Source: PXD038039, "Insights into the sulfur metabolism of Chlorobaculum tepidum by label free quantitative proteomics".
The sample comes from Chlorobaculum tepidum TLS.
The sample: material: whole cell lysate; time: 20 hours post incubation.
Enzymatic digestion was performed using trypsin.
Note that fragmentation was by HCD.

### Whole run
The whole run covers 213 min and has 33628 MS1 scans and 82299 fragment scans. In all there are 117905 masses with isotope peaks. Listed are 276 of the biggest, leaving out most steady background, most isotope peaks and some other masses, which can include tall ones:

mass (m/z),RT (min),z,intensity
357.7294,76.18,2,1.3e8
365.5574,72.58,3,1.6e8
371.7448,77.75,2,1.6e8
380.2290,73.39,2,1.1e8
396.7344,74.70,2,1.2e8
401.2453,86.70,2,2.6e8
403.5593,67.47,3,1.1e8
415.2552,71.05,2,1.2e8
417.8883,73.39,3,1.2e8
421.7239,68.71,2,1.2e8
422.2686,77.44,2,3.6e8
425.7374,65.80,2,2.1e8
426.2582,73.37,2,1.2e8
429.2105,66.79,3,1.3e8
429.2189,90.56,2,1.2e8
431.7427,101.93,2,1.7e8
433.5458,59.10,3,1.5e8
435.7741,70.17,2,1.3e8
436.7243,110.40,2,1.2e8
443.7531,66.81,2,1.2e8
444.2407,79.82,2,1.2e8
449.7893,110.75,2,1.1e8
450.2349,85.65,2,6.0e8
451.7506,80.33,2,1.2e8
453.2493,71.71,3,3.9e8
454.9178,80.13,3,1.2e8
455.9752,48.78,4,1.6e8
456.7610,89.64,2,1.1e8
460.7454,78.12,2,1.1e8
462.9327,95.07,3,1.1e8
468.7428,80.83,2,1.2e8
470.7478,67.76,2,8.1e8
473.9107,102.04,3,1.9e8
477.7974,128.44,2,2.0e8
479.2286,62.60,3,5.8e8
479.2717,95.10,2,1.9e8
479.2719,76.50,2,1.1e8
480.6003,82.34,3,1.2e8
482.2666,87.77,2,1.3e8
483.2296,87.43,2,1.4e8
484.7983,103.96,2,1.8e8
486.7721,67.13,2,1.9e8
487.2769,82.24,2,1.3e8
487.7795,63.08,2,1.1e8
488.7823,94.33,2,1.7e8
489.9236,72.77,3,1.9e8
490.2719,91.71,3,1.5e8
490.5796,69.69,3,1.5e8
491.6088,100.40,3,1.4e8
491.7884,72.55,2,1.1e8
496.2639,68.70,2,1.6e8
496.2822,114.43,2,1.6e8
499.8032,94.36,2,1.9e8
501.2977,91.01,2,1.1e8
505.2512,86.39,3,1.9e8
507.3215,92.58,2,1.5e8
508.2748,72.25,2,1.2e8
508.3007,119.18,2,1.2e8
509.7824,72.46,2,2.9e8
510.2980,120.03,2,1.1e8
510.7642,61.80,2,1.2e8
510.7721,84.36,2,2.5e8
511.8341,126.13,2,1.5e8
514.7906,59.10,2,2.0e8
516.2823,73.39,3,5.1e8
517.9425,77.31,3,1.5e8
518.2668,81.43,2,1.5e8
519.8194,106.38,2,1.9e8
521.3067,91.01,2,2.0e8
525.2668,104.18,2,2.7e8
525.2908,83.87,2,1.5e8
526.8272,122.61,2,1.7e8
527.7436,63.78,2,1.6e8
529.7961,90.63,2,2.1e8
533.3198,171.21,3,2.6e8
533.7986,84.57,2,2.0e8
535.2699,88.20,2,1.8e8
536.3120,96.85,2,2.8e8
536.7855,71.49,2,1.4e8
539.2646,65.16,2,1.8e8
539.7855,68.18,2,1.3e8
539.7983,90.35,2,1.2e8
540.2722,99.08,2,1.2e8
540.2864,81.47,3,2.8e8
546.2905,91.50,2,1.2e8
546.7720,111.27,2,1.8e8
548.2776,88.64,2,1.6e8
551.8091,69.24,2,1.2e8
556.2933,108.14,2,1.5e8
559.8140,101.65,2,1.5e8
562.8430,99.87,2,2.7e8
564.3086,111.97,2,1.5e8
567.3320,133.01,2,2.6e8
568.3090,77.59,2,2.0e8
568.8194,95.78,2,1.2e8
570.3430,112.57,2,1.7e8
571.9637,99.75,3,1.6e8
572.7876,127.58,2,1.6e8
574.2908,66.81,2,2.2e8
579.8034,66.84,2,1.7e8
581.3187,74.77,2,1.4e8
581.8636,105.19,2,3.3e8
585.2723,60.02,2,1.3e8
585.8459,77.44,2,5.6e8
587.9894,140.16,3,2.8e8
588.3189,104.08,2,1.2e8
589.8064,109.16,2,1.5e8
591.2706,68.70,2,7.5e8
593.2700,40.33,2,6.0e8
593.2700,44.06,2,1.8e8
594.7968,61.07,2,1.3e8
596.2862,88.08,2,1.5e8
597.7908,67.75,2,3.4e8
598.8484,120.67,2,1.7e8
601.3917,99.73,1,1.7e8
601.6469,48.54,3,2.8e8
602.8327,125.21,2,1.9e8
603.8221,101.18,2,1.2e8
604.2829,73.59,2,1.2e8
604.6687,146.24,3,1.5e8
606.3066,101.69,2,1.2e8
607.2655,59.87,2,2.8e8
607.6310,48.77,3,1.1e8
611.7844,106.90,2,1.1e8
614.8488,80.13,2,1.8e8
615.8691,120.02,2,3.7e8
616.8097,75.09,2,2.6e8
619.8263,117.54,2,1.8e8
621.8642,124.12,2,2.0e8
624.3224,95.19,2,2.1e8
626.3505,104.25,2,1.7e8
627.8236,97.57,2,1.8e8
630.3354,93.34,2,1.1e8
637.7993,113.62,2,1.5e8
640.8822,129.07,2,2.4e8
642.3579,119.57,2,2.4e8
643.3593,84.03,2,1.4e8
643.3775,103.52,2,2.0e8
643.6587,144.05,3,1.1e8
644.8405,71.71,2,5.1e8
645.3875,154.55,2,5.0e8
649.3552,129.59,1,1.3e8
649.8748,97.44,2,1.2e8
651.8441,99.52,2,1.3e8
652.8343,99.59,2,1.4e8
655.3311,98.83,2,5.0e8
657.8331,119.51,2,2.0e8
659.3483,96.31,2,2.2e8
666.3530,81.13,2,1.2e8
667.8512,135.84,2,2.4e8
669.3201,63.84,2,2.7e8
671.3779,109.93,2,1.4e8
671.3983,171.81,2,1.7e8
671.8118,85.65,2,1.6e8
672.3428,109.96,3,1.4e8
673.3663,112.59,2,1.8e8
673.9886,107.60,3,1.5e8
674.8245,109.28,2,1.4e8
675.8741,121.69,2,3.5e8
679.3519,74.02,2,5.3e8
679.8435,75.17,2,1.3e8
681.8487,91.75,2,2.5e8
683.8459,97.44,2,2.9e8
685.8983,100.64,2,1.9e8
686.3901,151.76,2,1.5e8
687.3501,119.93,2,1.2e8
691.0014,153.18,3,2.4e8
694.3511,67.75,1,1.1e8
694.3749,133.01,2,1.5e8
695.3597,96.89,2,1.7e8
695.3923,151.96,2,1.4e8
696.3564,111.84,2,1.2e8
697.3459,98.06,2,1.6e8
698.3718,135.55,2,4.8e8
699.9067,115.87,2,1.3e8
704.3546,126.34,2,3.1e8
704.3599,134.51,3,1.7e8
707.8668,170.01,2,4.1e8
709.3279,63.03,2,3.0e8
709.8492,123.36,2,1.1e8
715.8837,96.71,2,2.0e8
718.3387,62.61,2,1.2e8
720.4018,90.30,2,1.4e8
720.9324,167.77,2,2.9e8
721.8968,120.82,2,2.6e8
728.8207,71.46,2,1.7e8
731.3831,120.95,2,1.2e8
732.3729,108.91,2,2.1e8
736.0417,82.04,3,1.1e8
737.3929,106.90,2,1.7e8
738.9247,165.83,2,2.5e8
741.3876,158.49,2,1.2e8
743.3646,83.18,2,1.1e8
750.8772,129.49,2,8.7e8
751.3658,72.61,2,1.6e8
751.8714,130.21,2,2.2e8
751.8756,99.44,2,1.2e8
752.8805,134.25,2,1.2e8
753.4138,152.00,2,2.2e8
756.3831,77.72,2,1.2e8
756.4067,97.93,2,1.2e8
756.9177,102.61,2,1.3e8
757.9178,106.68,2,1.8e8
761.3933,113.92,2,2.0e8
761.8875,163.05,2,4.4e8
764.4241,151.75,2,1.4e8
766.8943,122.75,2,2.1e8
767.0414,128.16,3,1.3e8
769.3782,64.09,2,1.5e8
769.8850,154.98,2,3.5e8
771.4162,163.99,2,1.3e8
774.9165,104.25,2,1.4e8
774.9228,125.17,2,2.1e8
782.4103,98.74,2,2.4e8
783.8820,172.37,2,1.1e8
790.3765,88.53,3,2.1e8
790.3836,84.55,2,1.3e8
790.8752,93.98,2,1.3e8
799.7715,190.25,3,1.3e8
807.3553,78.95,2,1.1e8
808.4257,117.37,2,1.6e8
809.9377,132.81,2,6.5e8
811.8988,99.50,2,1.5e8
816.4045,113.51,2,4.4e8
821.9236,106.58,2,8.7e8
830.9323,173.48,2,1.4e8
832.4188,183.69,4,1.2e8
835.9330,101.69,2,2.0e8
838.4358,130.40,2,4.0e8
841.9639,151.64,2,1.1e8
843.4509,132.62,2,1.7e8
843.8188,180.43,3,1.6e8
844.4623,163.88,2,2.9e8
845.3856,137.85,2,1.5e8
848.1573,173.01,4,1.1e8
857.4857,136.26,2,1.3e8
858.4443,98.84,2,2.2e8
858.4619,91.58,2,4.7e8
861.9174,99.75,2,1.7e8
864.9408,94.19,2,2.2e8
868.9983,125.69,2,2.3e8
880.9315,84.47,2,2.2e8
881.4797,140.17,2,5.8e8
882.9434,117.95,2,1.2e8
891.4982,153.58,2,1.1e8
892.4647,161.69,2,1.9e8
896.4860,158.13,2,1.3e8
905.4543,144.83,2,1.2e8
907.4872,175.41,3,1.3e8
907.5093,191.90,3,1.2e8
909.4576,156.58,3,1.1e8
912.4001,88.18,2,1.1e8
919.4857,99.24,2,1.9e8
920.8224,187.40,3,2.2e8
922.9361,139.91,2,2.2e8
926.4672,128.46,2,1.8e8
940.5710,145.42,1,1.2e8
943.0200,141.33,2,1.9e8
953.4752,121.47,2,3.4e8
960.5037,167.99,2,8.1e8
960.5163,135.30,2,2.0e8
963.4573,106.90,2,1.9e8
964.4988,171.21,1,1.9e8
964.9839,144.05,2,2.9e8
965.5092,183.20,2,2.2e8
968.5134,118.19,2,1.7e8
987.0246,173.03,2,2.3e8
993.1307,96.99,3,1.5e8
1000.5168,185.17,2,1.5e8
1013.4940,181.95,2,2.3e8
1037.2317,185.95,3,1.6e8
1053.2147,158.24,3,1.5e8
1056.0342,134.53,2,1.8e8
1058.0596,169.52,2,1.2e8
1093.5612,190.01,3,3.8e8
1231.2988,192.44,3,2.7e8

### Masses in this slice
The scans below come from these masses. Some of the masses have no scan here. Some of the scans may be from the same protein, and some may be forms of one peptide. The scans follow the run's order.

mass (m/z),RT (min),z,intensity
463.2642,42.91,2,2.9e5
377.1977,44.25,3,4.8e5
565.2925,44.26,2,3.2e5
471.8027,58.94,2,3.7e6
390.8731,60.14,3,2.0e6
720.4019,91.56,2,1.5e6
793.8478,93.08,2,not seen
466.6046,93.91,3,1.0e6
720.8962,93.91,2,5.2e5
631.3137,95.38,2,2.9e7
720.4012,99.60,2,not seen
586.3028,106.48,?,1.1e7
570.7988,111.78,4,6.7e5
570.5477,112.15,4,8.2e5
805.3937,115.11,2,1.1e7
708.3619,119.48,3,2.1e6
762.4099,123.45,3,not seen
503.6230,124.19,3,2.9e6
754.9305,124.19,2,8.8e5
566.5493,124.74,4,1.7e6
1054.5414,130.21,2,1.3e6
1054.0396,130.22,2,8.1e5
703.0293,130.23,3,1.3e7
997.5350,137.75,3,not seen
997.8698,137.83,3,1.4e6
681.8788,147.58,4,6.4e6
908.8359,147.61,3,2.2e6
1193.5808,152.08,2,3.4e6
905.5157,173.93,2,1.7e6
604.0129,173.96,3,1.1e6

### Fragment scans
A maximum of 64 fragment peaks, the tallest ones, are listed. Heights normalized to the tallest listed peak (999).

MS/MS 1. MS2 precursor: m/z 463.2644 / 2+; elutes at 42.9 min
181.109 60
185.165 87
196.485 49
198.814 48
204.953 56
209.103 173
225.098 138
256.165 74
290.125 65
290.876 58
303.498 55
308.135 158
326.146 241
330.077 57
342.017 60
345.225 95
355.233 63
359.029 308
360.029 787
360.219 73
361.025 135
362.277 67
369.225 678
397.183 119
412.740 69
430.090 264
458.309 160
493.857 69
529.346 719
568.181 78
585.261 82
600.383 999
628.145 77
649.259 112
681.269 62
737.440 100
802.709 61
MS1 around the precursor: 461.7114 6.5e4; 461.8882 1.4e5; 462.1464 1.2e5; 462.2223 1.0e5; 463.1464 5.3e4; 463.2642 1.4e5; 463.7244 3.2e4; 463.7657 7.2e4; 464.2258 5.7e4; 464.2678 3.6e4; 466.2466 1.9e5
Peak assignments: [(345.225, "y_3"), (458.309, "y_4"), (529.346, "y_5"), (600.383, "y_6"), (737.440, "y_7"), (369.225, "y_7^2"), (412.740, "y_8^2"), (326.146, "b_3"), (397.183, "b_4"), (308.135, "b_3-H2O"), (181.109, "internal HA-CO"), (209.103, "internal HA"), (225.098, "internal SH"), (256.165, "internal AAL"), (355.233, "internal AALV")]
Peptide matches:
* TSHAALVAR [0.99]

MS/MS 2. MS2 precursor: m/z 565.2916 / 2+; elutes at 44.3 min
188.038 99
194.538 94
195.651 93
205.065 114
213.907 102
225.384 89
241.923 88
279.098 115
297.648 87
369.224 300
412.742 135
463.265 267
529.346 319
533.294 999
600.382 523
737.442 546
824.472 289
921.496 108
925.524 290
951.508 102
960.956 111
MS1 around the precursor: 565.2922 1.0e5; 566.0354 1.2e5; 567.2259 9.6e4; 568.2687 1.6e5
Compared with scan 1, the neutral mass is about 204.05 Da heavier. Shared peaks include scan 1's y_5, y_6, y_7, y_7^2 and y_8^2.
Peak assignments: [(529.346, "y_5"), (600.382, "y_6"), (737.442, "y_7"), (369.224, "y_7^2"), (824.472, "y_8"), (412.742, "y_8^2"), (925.524, "y_9"), (463.265, "y_9^2"), (205.065, "b_2"), (533.294, "prec-CH4SO^2")]
Peptide matches:
* GM(+15.99)TSHAALVAR [0.99]

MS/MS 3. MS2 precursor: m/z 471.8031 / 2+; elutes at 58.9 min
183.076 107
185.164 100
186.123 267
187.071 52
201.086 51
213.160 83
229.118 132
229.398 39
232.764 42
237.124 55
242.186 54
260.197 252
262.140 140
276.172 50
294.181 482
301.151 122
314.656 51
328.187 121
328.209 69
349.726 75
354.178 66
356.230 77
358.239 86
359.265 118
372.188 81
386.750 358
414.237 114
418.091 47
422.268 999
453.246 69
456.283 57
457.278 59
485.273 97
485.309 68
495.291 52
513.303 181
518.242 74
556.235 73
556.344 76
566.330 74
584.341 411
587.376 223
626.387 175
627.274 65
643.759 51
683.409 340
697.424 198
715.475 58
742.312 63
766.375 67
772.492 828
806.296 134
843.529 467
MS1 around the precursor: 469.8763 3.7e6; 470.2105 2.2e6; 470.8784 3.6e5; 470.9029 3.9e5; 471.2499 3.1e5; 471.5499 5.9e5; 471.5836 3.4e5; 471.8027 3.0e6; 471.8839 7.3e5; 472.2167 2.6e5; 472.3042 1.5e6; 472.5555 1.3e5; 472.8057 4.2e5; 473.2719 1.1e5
Peak assignments: [(260.197, "y_2"), (359.265, "y_3"), (587.376, "y_5"), (715.475, "y_6"), (358.239, "y_6^2"), (772.492, "y_7"), (386.750, "y_7^2"), (843.529, "y_8"), (422.268, "y_8^2"), (356.230, "b_4"), (584.341, "b_6"), (683.409, "b_7"), (242.186, "y_2-H2O"), (349.726, "y_6-NH3^2"), (453.246, "b_5-H2O"), (566.330, "b_6-H2O"), (556.344, "a_6"), (185.164, "internal IV-CO"), (186.123, "internal GK"), (213.160, "internal IV"), (229.118, "internal DI"), (301.151, "internal GKD"), (328.187, "internal DIV"), (372.188, "internal AGKD"), (414.237, "internal GKDI"), (456.283, "internal KDIV")]
Peptide matches:
* VAGKDIVIK [0.99]

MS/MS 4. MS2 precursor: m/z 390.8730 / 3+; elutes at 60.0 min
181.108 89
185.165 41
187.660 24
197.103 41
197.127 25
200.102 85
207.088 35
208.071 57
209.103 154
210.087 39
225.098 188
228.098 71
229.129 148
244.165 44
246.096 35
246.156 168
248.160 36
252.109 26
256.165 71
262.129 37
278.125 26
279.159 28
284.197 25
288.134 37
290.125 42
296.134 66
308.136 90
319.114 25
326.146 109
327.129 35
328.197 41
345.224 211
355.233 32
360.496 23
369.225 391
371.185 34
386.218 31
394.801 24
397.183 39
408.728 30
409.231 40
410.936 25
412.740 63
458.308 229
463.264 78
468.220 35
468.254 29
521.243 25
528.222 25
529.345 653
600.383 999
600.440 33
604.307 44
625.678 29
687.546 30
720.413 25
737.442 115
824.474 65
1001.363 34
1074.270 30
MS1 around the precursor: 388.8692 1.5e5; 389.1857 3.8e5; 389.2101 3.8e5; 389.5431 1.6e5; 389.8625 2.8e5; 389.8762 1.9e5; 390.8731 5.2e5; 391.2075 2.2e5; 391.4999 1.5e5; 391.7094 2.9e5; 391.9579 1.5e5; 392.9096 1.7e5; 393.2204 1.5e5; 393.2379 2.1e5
Compared with scan 1, the neutral mass is about 245.08 Da heavier. Recurring here: scan 1's y_3, y_4, y_5, y_6, y_7, y_7^2 and y_8^2.
Peak assignments: [(246.156, "y_2"), (345.224, "y_3"), (458.308, "y_4"), (529.345, "y_5"), (600.383, "y_6"), (737.442, "y_7"), (369.225, "y_7^2"), (824.474, "y_8"), (412.740, "y_8^2"), (463.264, "y_9^2"), (229.129, "y_2-NH3"), (328.197, "y_3-NH3"), (720.413, "y_7-NH3"), (181.108, "internal HA-CO"), (197.103, "internal SH-CO"), (207.088, "internal SH-H2O"), (209.103, "internal HA"), (225.098, "internal SH"), (256.165, "internal AAL"), (278.125, "internal SHA-H2O"), (284.197, "internal ALV"), (296.134, "internal SHA"), (308.136, "internal TSH-H2O"), (326.146, "internal TSH"), (355.233, "internal AALV"), (397.183, "internal TSHA")]
Peptide matches:
* GGMTSHAALVAR [0.99]

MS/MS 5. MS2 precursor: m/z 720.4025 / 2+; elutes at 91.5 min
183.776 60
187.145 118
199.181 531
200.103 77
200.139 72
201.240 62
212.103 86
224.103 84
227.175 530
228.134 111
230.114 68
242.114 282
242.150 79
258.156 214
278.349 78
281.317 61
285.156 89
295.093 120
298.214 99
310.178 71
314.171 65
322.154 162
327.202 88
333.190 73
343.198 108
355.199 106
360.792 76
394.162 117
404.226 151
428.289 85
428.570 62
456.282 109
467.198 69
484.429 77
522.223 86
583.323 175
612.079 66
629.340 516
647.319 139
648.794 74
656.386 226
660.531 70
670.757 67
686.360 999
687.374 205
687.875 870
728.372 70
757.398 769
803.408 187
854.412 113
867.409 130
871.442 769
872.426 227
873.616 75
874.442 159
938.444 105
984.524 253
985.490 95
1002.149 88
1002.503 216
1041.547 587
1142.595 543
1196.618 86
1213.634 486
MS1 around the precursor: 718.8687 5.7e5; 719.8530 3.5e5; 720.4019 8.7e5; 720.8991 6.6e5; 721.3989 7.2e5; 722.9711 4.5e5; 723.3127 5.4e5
Peak assignments: [(333.190, "y_3"), (404.226, "y_4"), (629.340, "y_7"), (686.360, "y_8"), (757.398, "y_9"), (871.442, "y_10"), (984.524, "y_11"), (1041.547, "y_12"), (1142.595, "y_13"), (1213.634, "y_14"), (227.175, "b_2"), (298.214, "b_3"), (456.282, "b_5"), (854.412, "y_10-NH3"), (199.181, "a_2"), (428.289, "a_5"), (200.103, "internal GAA"), (200.139, "internal LN-CO"), (212.103, "internal GPG"), (228.134, "internal LN"), (230.114, "internal ATG"), (285.156, "internal GLN"), (343.198, "internal LATG")]
Peptide matches:
* LLATGLNAGPGAATGR [0.99]

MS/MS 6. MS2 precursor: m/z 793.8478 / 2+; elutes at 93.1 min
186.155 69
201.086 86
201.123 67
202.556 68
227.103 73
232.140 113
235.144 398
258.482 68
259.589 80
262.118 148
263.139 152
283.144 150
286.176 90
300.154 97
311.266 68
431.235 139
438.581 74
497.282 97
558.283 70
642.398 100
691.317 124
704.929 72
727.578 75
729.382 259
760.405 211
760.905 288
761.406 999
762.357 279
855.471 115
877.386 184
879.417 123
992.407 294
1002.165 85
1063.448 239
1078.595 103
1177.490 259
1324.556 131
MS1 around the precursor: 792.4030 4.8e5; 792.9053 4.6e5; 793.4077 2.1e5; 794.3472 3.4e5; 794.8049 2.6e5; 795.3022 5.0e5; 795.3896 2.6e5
Peak assignments: [(431.235, "y_4"), (691.317, "y_6"), (762.357, "y_7"), (877.386, "y_8"), (992.407, "y_9"), (1063.448, "y_10"), (1177.490, "y_11"), (1324.556, "y_12"), (263.139, "b_2"), (235.144, "a_2")]
Peptide matches:
* VYFNADDAMEANAR [0.99]

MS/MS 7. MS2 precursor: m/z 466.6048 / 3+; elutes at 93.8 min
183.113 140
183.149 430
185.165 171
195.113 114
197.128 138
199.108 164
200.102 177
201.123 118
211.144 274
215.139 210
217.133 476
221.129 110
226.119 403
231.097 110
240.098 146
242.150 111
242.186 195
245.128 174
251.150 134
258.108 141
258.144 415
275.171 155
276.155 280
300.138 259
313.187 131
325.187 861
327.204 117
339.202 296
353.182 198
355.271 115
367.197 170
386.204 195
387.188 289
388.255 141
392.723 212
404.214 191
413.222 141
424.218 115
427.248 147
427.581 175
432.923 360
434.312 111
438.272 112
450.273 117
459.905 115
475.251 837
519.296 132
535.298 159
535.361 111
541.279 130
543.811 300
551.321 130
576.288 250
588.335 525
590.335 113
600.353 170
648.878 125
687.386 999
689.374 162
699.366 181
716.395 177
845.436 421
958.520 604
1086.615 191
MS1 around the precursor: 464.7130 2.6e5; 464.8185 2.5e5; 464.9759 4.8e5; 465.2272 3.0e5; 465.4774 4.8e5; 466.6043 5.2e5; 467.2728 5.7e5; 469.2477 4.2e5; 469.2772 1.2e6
Peak assignments: [(276.155, "y_2"), (404.214, "y_3"), (475.251, "y_4"), (588.335, "y_5"), (716.395, "y_6"), (845.436, "y_7"), (958.520, "y_8"), (1086.615, "y_9"), (543.811, "y_9^2"), (600.353, "y_10^2"), (648.878, "y_11^2"), (432.923, "y_11^3"), (199.108, "b_2"), (258.144, "y_2-H2O"), (386.204, "y_3-H2O"), (387.188, "y_3-NH3"), (699.366, "y_6-NH3"), (535.298, "y_9-NH3^2"), (535.361, "b_5-H2O"), (313.187, "internal QLA"), (355.271, "internal LKI")]
Peptide matches:
* TPLKIEQLAQEK [0.99]

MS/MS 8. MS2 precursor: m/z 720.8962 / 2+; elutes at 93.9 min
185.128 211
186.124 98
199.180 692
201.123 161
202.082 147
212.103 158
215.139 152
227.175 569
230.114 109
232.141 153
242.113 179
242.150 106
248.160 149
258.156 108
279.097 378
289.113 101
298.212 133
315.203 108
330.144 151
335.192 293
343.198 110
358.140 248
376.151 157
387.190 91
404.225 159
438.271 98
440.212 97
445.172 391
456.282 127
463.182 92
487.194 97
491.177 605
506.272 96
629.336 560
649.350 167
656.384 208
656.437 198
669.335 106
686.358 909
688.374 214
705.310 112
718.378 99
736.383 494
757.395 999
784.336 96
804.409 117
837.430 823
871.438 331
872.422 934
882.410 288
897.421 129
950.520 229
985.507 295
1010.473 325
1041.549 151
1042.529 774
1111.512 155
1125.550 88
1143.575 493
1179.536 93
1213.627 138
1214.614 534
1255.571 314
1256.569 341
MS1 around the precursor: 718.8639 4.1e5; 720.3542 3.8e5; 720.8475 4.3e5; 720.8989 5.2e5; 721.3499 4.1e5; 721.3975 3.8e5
Compared with scan 5, the neutral mass is about 0.99 Da heavier. Shared peaks include that scan's b_2, b_3, b_5, y_4, y_7, y_8 and y_9. Shifted by that mass: scan 5's y_10 to 872.422, y_11 to 985.507, y_12 to 1042.529, y_13 to 1143.575, y_14 to 1214.614.
Peak assignments: [(232.141, "y_2"), (404.225, "y_4"), (629.336, "y_7"), (686.358, "y_8"), (757.395, "y_9"), (872.422, "y_10"), (985.507, "y_11"), (1042.529, "y_12"), (1143.575, "y_13"), (1214.614, "y_14"), (227.175, "b_2"), (298.212, "b_3"), (456.282, "b_5"), (669.335, "y_8-NH3"), (438.271, "b_5-H2O"), (199.180, "a_2"), (185.128, "internal LA"), (212.103, "internal GPG"), (230.114, "internal ATG"), (343.198, "internal LATG"), (387.190, "internal TGLN(+0.98)")]
Peptide matches:
* LLATGLN(+0.98)AGPGAATGR [0.99]

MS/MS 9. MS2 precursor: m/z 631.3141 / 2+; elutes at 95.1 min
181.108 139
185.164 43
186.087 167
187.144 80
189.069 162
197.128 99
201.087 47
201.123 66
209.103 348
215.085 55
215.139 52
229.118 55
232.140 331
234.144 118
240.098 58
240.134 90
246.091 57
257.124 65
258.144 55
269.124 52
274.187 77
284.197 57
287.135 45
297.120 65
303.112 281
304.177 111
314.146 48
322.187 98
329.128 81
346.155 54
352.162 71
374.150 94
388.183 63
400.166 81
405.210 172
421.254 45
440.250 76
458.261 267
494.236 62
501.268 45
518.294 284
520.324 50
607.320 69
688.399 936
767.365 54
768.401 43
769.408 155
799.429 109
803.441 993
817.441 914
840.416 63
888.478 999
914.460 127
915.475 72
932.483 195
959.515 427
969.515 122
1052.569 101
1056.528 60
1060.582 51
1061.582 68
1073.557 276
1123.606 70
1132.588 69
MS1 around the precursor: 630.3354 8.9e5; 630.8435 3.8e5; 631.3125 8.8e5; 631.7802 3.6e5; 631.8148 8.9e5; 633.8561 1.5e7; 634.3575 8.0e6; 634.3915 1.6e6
Peak assignments: [(405.210, "y_3"), (518.294, "y_4"), (688.399, "y_6"), (817.441, "y_7"), (888.478, "y_8"), (959.515, "y_9"), (1073.557, "y_10"), (189.069, "b_2"), (303.112, "b_3"), (374.150, "b_4"), (287.135, "y_2-NH3"), (388.183, "y_3-NH3"), (501.268, "y_4-NH3"), (799.429, "y_7-H2O"), (1056.528, "y_10-NH3"), (346.155, "a_4"), (186.087, "internal NA"), (187.144, "internal LT-CO"), (197.128, "internal LT-H2O"), (201.087, "internal AE"), (215.139, "internal LT"), (246.091, "internal MN"), (257.124, "internal NAA"), (284.197, "internal GIL")]
Peptide matches:
* GMNAAEGILTER [0.99]

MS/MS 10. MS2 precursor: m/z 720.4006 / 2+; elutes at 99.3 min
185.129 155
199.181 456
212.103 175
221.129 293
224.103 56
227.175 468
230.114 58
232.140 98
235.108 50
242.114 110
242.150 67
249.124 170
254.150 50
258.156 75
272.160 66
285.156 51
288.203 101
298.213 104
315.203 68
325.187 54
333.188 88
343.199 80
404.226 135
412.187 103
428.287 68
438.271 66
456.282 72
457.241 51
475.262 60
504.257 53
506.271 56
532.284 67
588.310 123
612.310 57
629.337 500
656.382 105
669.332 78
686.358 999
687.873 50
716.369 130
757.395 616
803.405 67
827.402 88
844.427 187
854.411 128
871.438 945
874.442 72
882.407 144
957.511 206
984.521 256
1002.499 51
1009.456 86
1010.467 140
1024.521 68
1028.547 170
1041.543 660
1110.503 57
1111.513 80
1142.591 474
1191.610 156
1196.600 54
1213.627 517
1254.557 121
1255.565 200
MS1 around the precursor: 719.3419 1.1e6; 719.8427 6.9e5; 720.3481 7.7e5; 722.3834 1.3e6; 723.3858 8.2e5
The same precursor as scan 5, but 8 min later. The peaks in common include that scan's y_7, y_8, y_9, y_10, y_11, y_12, y_13 and y_14.
Peak assignments: [(232.140, "y_2"), (333.188, "y_3"), (404.226, "y_4"), (475.262, "y_5"), (532.284, "y_6"), (629.337, "y_7"), (686.358, "y_8"), (757.395, "y_9"), (871.438, "y_10"), (984.521, "y_11"), (1041.543, "y_12"), (1142.591, "y_13"), (1213.627, "y_14"), (227.175, "b_2"), (298.213, "b_3"), (456.282, "b_5"), (612.310, "y_7-NH3"), (669.332, "y_8-NH3"), (854.411, "y_10-NH3"), (1024.521, "y_12-NH3"), (1196.600, "y_14-NH3"), (438.271, "b_5-H2O"), (199.181, "a_2"), (428.287, "a_5"), (185.129, "internal LA"), (212.103, "internal GPG"), (230.114, "internal ATG"), (254.150, "internal TGL-H2O"), (272.160, "internal TGL"), (285.156, "internal GLN"), (343.199, "internal LATG")]
Peptide matches:
* LLATGLNAGPGAATGR [0.99]
Further peaks fit a co-eluting peptide: TFYALQQGQLDR (2+), giving b_2 249.124, b_3 412.187, y_5 588.310, y_6 716.369, y_7 844.427, y_8 957.511, y_9 1028.547, y_10 1191.610

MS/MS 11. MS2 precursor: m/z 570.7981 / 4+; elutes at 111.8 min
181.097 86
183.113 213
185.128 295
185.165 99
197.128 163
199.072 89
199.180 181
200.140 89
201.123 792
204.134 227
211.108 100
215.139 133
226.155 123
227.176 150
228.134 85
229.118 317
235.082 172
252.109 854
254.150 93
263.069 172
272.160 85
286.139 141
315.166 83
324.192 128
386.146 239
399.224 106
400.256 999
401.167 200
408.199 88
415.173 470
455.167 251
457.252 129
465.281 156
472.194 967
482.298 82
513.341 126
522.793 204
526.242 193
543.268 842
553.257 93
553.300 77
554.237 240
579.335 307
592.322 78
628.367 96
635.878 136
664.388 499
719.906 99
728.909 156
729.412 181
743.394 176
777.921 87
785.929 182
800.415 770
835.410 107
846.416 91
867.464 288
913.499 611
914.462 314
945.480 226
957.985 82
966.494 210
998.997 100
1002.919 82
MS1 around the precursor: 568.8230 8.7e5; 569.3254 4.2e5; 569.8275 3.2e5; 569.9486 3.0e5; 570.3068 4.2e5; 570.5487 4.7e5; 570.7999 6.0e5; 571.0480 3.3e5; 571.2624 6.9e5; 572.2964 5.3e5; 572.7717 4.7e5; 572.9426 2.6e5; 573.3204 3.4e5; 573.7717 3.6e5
Peak assignments: [(465.281, "y_7^2"), (522.793, "y_8^2"), (579.335, "y_9^2"), (635.878, "y_10^2"), (664.388, "y_11^2"), (728.909, "y_12^2"), (785.929, "y_13^2"), (867.464, "y_14^2"), (185.128, "b_2"), (399.224, "b_4"), (719.906, "y_12-H2O^2"), (729.412, "y_12^2 13C")]
Peptide matches:
* IAVDM(+15.99)YNEGLIDEKEVLRR picked at isotope +1 [0.99]

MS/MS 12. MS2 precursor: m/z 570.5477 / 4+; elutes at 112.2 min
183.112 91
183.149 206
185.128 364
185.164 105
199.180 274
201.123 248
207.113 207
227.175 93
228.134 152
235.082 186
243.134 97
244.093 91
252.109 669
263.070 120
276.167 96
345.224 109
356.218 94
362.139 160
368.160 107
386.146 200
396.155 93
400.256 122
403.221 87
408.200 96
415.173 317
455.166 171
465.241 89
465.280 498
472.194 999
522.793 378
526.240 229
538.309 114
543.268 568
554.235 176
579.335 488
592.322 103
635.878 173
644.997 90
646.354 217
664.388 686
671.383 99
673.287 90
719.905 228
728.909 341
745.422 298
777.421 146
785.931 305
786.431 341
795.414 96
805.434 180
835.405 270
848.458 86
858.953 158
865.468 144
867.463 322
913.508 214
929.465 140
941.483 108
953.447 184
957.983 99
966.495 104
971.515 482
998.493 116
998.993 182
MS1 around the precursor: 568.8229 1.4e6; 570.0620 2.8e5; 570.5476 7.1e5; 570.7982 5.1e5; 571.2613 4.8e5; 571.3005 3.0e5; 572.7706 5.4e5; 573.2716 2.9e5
Peak assignments: [(465.280, "y_7^2"), (522.793, "y_8^2"), (579.335, "y_9^2"), (635.878, "y_10^2"), (664.388, "y_11^2"), (728.909, "y_12^2"), (785.931, "y_13^2"), (867.463, "y_14^2"), (998.493, "y_16^2"), (185.128, "b_2"), (719.905, "y_12-H2O^2"), (777.421, "y_13-NH3^2"), (858.953, "y_14-NH3^2"), (966.495, "y_16-CH4SO^2"), (362.139, "internal VDM(+15.99)"), (786.431, "y_13^2 13C"), (998.993, "y_16^2 13C")]
Peptide matches:
* IAVDM(+15.99)YNEGLIDEKEVLRR [0.99]

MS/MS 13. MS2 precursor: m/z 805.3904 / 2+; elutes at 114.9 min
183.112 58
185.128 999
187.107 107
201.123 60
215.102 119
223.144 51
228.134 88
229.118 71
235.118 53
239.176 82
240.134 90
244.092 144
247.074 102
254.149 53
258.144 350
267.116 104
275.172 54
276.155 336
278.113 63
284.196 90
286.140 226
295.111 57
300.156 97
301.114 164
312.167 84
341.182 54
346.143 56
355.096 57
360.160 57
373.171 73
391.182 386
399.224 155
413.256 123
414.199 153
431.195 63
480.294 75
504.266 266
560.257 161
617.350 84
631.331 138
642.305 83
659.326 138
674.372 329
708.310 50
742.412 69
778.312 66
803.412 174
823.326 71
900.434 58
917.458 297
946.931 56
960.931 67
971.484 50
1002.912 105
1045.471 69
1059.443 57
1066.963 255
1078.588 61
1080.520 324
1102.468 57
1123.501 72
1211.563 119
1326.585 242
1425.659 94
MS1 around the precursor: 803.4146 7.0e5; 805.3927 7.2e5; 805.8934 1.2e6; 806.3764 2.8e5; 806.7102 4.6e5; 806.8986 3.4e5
Peak assignments: [(276.155, "y_2"), (391.182, "y_3"), (504.266, "y_4"), (617.350, "y_5"), (674.372, "y_6"), (803.412, "y_7"), (917.458, "y_8"), (1080.520, "y_9"), (1211.563, "y_10"), (1326.585, "y_11"), (1425.659, "y_12"), (185.128, "b_2"), (284.196, "b_3"), (399.224, "b_4"), (258.144, "y_2-H2O"), (373.171, "y_3-H2O"), (900.434, "y_8-NH3"), (187.107, "internal VD-CO"), (201.123, "internal ID-CO"), (215.102, "internal VD"), (229.118, "internal ID"), (244.092, "internal NE"), (247.074, "internal DM"), (267.116, "internal MY-CO"), (278.113, "internal YN"), (286.140, "internal AVD"), (295.111, "internal MY"), (300.156, "internal EGL"), (301.114, "internal NEG"), (346.143, "internal VDM"), (414.199, "internal NEGL")]
Peptide matches:
* IAVDMYNEGLIDEK [0.99]

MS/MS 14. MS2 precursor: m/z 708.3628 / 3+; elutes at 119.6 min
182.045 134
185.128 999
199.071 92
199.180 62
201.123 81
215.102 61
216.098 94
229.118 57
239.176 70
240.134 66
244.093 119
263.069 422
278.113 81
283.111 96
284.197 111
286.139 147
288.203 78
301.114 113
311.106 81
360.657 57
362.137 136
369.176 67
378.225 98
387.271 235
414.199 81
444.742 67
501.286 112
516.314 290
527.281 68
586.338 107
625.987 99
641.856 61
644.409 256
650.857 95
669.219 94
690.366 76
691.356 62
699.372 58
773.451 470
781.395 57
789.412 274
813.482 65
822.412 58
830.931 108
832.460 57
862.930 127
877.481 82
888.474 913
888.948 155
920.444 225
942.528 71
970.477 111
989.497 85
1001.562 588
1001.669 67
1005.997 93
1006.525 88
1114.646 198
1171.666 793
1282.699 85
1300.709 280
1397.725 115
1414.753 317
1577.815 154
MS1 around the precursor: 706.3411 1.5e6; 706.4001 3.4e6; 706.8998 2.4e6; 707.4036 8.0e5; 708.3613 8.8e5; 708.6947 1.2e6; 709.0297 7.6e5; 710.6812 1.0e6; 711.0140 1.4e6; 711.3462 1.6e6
Against scan 12, the neutral mass is about 156.10 Da lighter. Recurring here: scan 12's b_2. Moved by the same mass, divided by the ion's charge: that scan's y_8^2 to 444.742 (y_7^2 here), y_9^2 to 501.286 (y_8^2 here), y_11^2 to 586.338 (y_10^2 here), y_12^2 to 650.857 (y_11^2 here), y_14^2 to 789.412 (y_13^2 here).
Peak assignments: [(288.203, "y_2"), (387.271, "y_3"), (516.314, "y_4"), (644.409, "y_5"), (773.451, "y_6"), (888.474, "y_7"), (444.742, "y_7^2"), (1001.562, "y_8"), (501.286, "y_8^2"), (1114.646, "y_9"), (1171.666, "y_10"), (586.338, "y_10^2"), (1300.709, "y_11"), (650.857, "y_11^2"), (1414.753, "y_12"), (1577.815, "y_13"), (789.412, "y_13^2"), (862.930, "y_14^2"), (920.444, "y_15^2"), (185.128, "b_2"), (284.197, "b_3"), (378.225, "y_6-H2O^2"), (1282.699, "y_11-H2O"), (641.856, "y_11-H2O^2"), (1397.725, "y_12-NH3"), (699.372, "y_12-NH3^2"), (830.931, "y_14-CH4SO^2"), (201.123, "internal ID-CO"), (215.102, "internal VD"), (216.098, "internal NE-CO"), (229.118, "internal ID"), (244.093, "internal NE"), (263.069, "internal DM(+15.99)"), (278.113, "internal YN"), (283.111, "internal M(+15.99)Y-CO"), (286.139, "internal AVD"), (301.114, "internal NEG"), (311.106, "internal M(+15.99)Y"), (362.137, "internal VDM(+15.99)"), (414.199, "internal NEGL")]
Peptide matches:
* IAVDM(+15.99)YNEGLIDEKEVLR [0.99]

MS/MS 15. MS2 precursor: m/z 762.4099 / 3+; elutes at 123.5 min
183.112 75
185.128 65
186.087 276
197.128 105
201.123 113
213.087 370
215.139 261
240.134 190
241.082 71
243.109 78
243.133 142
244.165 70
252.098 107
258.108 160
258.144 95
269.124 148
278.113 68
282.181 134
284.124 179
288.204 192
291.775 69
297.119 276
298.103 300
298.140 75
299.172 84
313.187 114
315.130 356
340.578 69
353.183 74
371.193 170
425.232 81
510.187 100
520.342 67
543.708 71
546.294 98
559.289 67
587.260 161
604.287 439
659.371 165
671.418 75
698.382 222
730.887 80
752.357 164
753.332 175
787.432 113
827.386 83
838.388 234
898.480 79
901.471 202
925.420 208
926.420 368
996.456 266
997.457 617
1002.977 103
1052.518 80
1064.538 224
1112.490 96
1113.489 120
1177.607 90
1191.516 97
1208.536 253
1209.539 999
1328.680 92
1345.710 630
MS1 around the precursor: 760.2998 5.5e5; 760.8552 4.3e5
Peak assignments: [(288.204, "y_2"), (546.294, "y_4"), (659.371, "y_5"), (787.432, "y_6"), (901.471, "y_7"), (1064.538, "y_8"), (1177.607, "y_9"), (1345.710, "y_11"), (243.133, "b_2"), (371.193, "b_3"), (1328.680, "y_11-NH3"), (353.183, "b_3-H2O"), (215.139, "a_2"), (282.181, "internal PAI"), (313.187, "internal QLA"), (559.289, "internal PAIYN")]
Peptide matches:
* IEQLAQEKPAIYNQLEEIR [0.99]

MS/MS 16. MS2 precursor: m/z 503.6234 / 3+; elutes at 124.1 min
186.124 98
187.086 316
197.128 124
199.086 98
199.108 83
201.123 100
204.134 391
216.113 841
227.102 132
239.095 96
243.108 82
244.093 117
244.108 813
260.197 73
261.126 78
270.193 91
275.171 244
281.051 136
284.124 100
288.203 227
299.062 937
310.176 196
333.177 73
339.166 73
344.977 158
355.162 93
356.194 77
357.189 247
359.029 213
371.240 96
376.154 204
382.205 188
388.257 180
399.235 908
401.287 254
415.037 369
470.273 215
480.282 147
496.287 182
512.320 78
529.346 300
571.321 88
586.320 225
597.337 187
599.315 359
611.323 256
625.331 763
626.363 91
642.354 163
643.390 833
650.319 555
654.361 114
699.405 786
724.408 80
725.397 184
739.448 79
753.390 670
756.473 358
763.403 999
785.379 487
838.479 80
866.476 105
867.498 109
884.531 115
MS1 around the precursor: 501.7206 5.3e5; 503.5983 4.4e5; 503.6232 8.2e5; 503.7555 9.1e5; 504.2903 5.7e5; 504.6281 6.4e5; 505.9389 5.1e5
Peak assignments: [(288.203, "y_2"), (401.287, "y_3"), (529.346, "y_4"), (643.390, "y_5"), (756.473, "y_6"), (884.531, "y_7"), (270.193, "b_2"), (399.235, "b_3"), (496.287, "b_4"), (625.331, "b_5"), (753.390, "b_6"), (866.476, "b_7"), (512.320, "y_4-NH3"), (626.363, "y_5-NH3"), (739.448, "y_6-NH3"), (867.498, "y_7-NH3"), (382.205, "b_3-NH3"), (371.240, "a_3"), (597.337, "a_5"), (725.397, "a_6"), (838.479, "a_7"), (355.162, "internal PEQ"), (356.194, "internal QLN")]
Peptide matches:
* RIEPEQLNQLLR [0.99]

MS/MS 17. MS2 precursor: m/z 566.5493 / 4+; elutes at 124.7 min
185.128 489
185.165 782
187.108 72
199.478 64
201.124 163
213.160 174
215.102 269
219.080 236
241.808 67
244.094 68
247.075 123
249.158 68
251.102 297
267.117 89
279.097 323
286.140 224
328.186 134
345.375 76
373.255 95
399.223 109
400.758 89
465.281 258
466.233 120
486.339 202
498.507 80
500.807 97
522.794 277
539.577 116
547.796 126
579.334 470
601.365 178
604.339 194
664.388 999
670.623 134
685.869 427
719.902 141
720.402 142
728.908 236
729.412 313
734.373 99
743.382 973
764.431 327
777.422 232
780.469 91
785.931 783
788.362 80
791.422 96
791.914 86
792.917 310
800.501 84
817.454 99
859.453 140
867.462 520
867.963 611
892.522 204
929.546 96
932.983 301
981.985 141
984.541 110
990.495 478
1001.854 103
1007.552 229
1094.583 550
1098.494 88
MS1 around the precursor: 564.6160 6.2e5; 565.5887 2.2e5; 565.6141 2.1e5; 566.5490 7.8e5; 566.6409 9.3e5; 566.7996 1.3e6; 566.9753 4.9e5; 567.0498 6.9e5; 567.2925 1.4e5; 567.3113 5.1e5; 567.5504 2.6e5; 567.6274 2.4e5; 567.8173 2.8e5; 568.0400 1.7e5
Relative to scan 12, the neutral mass is about 15.99 Da lighter. Shared peaks include scan 12's b_2, y_7^2, y_8^2, y_9^2, y_11^2, y_12^2, y_13^2 and y_14^2. Shifted by that mass, divided by the ion's charge: that scan's y_16^2 to 990.495.
Peak assignments: [(400.758, "y_6^2"), (929.546, "y_7"), (465.281, "y_7^2"), (522.794, "y_8^2"), (579.334, "y_9^2"), (664.388, "y_11^2"), (728.908, "y_12^2"), (785.931, "y_13^2"), (867.462, "y_14^2"), (932.983, "y_15^2"), (990.495, "y_16^2"), (185.128, "b_2"), (399.223, "b_4"), (719.902, "y_12-H2O^2"), (720.402, "y_12-NH3^2"), (777.422, "y_13-NH3^2"), (981.985, "y_16-NH3^2"), (286.140, "internal AVD"), (729.412, "y_12^2 13C"), (867.963, "y_14^2 13C")]
Peptide matches:
* IAVDMYNEGLIDEKEVLRR [0.99]
Further peaks fit a co-eluting peptide: LVDYLSDKYDIVVR (3+), giving b_2 213.160, b_3 328.186, y_3 373.255, y_4 486.339, y_5 601.365, y_6 764.431, y_7 892.522, y_8 1007.552, y_9 1094.583

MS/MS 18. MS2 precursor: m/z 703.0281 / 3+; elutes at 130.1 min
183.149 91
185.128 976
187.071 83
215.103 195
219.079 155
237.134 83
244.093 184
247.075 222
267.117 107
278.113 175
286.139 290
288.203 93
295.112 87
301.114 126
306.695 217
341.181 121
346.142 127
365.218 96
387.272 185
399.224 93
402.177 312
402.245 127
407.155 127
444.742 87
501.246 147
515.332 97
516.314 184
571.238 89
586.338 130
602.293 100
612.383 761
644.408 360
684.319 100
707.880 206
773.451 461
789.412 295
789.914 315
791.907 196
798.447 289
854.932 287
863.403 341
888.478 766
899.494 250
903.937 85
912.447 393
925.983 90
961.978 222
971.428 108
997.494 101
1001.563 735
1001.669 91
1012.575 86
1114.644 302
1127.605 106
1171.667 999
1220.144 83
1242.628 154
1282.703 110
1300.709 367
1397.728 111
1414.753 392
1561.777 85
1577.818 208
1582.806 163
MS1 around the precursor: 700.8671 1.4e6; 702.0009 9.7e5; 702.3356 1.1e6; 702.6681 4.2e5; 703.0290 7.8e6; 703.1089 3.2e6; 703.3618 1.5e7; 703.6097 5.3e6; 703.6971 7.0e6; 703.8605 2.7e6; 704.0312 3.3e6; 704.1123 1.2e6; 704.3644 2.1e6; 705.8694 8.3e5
Compared with scan 14, this peptide measures about 16.00 Da lighter. Recurring here: scan 14's y_8, y_9, y_10, y_10^2, y_11, y_12, y_13 and y_13^2. Moved by the same mass, divided by the ion's charge: scan 14's y_14^2 to 854.932, y_15^2 to 912.447.
Peak assignments: [(288.203, "y_2"), (387.272, "y_3"), (516.314, "y_4"), (644.408, "y_5"), (773.451, "y_6"), (888.478, "y_7"), (444.742, "y_7^2"), (1001.563, "y_8"), (1114.644, "y_9"), (1171.667, "y_10"), (586.338, "y_10^2"), (1300.709, "y_11"), (1414.753, "y_12"), (707.880, "y_12^2"), (1577.818, "y_13"), (789.412, "y_13^2"), (854.932, "y_14^2"), (912.447, "y_15^2"), (961.978, "y_16^2"), (997.494, "y_17^2"), (185.128, "b_2"), (399.224, "b_4"), (1282.703, "y_11-H2O"), (1397.728, "y_12-NH3"), (903.937, "y_15-NH3^2"), (187.071, "internal EG"), (215.103, "internal VD"), (219.079, "internal DM-CO"), (244.093, "internal NE"), (247.075, "internal DM"), (267.117, "internal MY-CO"), (278.113, "internal YN"), (286.139, "internal AVD"), (295.112, "internal MY"), (301.114, "internal NEG"), (346.142, "internal VDM"), (407.155, "internal YNE"), (789.914, "y_13^2 13C")]
Peptide matches:
* IAVDMYNEGLIDEKEVLR [0.99]

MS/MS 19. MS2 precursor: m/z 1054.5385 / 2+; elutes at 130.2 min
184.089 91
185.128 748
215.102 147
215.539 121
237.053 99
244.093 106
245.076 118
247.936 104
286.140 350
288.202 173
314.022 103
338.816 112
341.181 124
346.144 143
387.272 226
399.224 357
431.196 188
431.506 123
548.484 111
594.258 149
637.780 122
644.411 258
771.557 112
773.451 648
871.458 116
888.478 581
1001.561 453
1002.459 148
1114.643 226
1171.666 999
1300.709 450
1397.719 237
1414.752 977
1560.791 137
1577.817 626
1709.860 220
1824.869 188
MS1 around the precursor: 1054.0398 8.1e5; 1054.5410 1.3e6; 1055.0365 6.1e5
Peak assignments: [(288.202, "y_2"), (387.272, "y_3"), (644.411, "y_5"), (773.451, "y_6"), (888.478, "y_7"), (1001.561, "y_8"), (1114.643, "y_9"), (1171.666, "y_10"), (1300.709, "y_11"), (1414.752, "y_12"), (1577.817, "y_13"), (185.128, "b_2"), (399.224, "b_4"), (871.458, "y_7-NH3"), (1397.719, "y_12-NH3"), (1560.791, "y_13-NH3"), (215.102, "internal VD"), (244.093, "internal NE"), (245.076, "internal DE"), (286.140, "internal AVD"), (346.144, "internal VDM")]
Peptide matches:
* IAVDMYNEGLIDEKEVLR picked at isotope +1 [0.99]

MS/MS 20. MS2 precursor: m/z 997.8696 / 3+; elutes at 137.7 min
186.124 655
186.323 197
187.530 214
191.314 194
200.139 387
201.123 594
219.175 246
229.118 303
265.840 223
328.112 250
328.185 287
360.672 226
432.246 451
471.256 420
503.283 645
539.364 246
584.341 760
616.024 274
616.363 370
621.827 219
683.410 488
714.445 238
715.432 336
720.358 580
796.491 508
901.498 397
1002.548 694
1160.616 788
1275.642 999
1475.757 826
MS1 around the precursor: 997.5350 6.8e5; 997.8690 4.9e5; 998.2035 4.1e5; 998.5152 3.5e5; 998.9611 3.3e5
Peak assignments: [(432.246, "y_4"), (503.283, "y_5"), (616.363, "y_6"), (715.432, "y_7"), (901.498, "y_9"), (1002.548, "y_10"), (1160.616, "y_12"), (1275.642, "y_13"), (1475.757, "y_15"), (471.256, "b_5"), (584.341, "b_6"), (683.410, "b_7"), (796.491, "b_8"), (200.139, "a_3"), (186.124, "internal GK"), (201.123, "internal IS"), (229.118, "internal DI"), (328.185, "internal DIV")]
Peptide matches:
* VAGKDIVIKEGEYISIDGTTGEVIAGEVK picked at isotope +1 [0.90]

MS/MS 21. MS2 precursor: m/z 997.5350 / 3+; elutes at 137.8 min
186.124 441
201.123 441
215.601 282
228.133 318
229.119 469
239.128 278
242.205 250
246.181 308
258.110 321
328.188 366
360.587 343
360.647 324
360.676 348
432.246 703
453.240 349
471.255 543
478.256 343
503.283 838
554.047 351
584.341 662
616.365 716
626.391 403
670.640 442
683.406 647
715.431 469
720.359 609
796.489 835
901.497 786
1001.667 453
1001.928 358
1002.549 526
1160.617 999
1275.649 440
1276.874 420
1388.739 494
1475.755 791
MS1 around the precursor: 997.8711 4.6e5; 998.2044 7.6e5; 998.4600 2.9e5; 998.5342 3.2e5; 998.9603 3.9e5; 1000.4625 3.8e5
Peak assignments: [(246.181, "y_2"), (432.246, "y_4"), (503.283, "y_5"), (616.365, "y_6"), (715.431, "y_7"), (901.497, "y_9"), (1002.549, "y_10"), (1160.617, "y_12"), (1275.649, "y_13"), (1388.739, "y_14"), (1475.755, "y_15"), (228.133, "b_3"), (471.255, "b_5"), (584.341, "b_6"), (683.406, "b_7"), (796.489, "b_8"), (453.240, "b_5-H2O"), (186.124, "internal GK"), (201.123, "internal IS"), (229.119, "internal DI"), (258.110, "internal AGE"), (328.188, "internal DIV")]
Peptide matches:
* VAGKDIVIKEGEYISIDGTTGEVIAGEVK [0.99]

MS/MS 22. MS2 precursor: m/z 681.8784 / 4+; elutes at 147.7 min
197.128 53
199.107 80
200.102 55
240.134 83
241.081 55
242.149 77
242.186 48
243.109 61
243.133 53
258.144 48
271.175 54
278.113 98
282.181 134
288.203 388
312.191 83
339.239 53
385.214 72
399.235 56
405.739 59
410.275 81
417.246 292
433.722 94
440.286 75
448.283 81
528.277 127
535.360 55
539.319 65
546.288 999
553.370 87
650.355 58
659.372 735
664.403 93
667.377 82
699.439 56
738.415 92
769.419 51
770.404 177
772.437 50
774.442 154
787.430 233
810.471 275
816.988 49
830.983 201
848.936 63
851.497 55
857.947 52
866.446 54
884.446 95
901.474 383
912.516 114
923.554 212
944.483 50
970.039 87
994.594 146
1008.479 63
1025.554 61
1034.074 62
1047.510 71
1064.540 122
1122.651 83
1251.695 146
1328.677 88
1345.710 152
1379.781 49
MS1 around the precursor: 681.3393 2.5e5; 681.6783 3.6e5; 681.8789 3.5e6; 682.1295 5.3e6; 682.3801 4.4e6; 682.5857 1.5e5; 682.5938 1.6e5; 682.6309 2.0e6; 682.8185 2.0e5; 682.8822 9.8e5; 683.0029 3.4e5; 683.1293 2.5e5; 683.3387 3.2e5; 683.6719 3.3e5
Against scan 15, the neutral mass is about 439.28 Da heavier. Recurring here: scan 15's y_2, y_4, y_5, y_6, y_7, y_8 and y_11. Moved by the same mass: scan 15's b_3 to 810.471 (b_7 here).
Peak assignments: [(288.203, "y_2"), (417.246, "y_3"), (546.288, "y_4"), (659.372, "y_5"), (787.430, "y_6"), (901.474, "y_7"), (1064.540, "y_8"), (1345.710, "y_11"), (199.107, "b_2"), (312.191, "b_3"), (440.286, "b_4"), (553.370, "b_5"), (810.471, "b_7"), (405.739, "b_7^2"), (923.554, "b_8"), (994.594, "b_9"), (1122.651, "b_10"), (1251.695, "b_11"), (1379.781, "b_12"), (774.442, "b_14^2"), (830.983, "b_15^2"), (912.516, "b_16^2"), (271.175, "y_2-NH3"), (399.235, "y_3-H2O"), (528.277, "y_4-H2O"), (769.419, "y_6-H2O"), (770.404, "y_6-NH3"), (385.214, "y_6-H2O^2"), (884.446, "y_7-NH3"), (1047.510, "y_8-NH3"), (1328.677, "y_11-NH3"), (535.360, "b_5-H2O"), (664.403, "b_6-H2O"), (200.102, "internal AQ"), (240.134, "internal EK-H2O"), (242.149, "internal QL"), (242.186, "internal LK"), (243.109, "internal NQ"), (243.133, "internal IE"), (258.144, "internal EK"), (278.113, "internal YN"), (282.181, "internal PAI"), (339.239, "internal PLK"), (410.275, "internal KPAI")]
Peptide matches:
* TPLKIEQLAQEKPAIYNQLEEIR [0.99]

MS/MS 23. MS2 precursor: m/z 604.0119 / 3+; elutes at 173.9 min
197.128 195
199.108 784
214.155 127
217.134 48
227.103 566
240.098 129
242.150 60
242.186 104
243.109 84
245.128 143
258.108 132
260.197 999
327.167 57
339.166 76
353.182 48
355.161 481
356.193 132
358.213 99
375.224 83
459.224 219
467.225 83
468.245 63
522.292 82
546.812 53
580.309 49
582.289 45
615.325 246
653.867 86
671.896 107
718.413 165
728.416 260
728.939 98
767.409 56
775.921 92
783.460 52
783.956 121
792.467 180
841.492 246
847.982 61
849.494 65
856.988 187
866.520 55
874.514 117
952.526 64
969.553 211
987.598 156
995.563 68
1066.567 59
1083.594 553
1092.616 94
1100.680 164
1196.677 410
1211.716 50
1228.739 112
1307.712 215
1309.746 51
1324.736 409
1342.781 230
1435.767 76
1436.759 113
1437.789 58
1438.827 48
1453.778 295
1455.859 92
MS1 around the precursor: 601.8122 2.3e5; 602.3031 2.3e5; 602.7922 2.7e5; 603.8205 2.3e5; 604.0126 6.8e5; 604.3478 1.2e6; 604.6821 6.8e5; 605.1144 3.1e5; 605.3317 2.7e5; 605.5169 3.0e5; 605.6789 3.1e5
Peak assignments: [(260.197, "y_2"), (375.224, "y_3"), (522.292, "y_4"), (718.413, "y_6"), (874.514, "y_7"), (987.598, "y_8"), (1100.680, "y_9"), (1228.739, "y_10"), (1342.781, "y_11"), (671.896, "y_11^2"), (1455.859, "y_12"), (792.467, "y_13^2"), (856.988, "y_14^2"), (227.103, "b_2"), (355.161, "b_3"), (468.245, "b_4"), (582.289, "b_5"), (1092.616, "b_9"), (546.812, "b_9^2"), (775.921, "b_13^2"), (242.186, "y_2-H2O"), (1211.716, "y_10-NH3"), (783.460, "y_13-H2O^2"), (783.956, "y_13-NH3^2"), (847.982, "y_14-H2O^2"), (767.409, "b_13-NH3^2"), (199.108, "a_2"), (327.167, "a_3"), (197.128, "internal PV"), (214.155, "internal QL-CO"), (240.098, "internal EQ-H2O"), (242.150, "internal QL"), (243.109, "internal NQ"), (258.108, "internal EQ"), (356.193, "internal QLN"), (459.224, "internal PVFD")]
Peptide matches:
* PEQLNQLLRPVFDLK [0.99]

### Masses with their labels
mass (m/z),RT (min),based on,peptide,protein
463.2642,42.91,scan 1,TSHAALVAR,ppd
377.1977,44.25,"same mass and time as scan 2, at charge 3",GM(+15.99)TSHAALVAR,ppd
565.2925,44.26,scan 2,GM(+15.99)TSHAALVAR,ppd
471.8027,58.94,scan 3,VAGKDIVIK,ppd
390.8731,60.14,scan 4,GGMTSHAALVAR,ppd
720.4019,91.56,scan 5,LLATGLNAGPGAATGR,ppd
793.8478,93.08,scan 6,VYFNADDAMEANAR,ppd
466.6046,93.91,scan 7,TPLKIEQLAQEK,ppd
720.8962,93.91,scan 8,LLATGLN(+0.98)AGPGAATGR,ppd
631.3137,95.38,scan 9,GMNAAEGILTER,ppd
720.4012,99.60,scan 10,LLATGLNAGPGAATGR,ppd
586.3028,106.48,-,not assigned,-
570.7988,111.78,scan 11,IAVDM(+15.99)YNEGLIDEKEVLRR picked at isotope +1,ppd
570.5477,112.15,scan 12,IAVDM(+15.99)YNEGLIDEKEVLRR,ppd
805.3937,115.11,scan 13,IAVDMYNEGLIDEK,ppd
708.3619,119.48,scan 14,IAVDM(+15.99)YNEGLIDEKEVLR,ppd
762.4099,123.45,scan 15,IEQLAQEKPAIYNQLEEIR,ppd
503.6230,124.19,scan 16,RIEPEQLNQLLR,ppd
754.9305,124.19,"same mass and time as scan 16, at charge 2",RIEPEQLNQLLR,ppd
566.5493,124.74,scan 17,IAVDMYNEGLIDEKEVLRR,ppd
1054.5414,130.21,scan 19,IAVDMYNEGLIDEKEVLR picked at isotope +1,ppd
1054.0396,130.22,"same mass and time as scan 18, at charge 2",IAVDMYNEGLIDEKEVLR,ppd
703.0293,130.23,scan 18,IAVDMYNEGLIDEKEVLR,ppd
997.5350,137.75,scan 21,VAGKDIVIKEGEYISIDGTTGEVIAGEVK,ppd
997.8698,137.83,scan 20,VAGKDIVIKEGEYISIDGTTGEVIAGEVK picked at isotope +1,ppd
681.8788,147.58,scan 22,TPLKIEQLAQEKPAIYNQLEEIR,ppd
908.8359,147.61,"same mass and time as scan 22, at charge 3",TPLKIEQLAQEKPAIYNQLEEIR,ppd
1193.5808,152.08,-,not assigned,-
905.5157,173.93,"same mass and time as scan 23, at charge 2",PEQLNQLLRPVFDLK,ppd
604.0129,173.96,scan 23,PEQLNQLLRPVFDLK,ppd

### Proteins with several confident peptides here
- Scans 1, 2, 3, 4, 5, 6, 7, 8, 9, 10, 11, 12, 13, 14, 15, 16, 17, 18, 19, 20, 21, 22 and 23: 16 peptides of Pyruvate, phosphate dikinase (ppd, Q8KBV0). These scans cover residues 309-331, 371-406, 417-446, 464-487 and 511-539 of its 915 residues.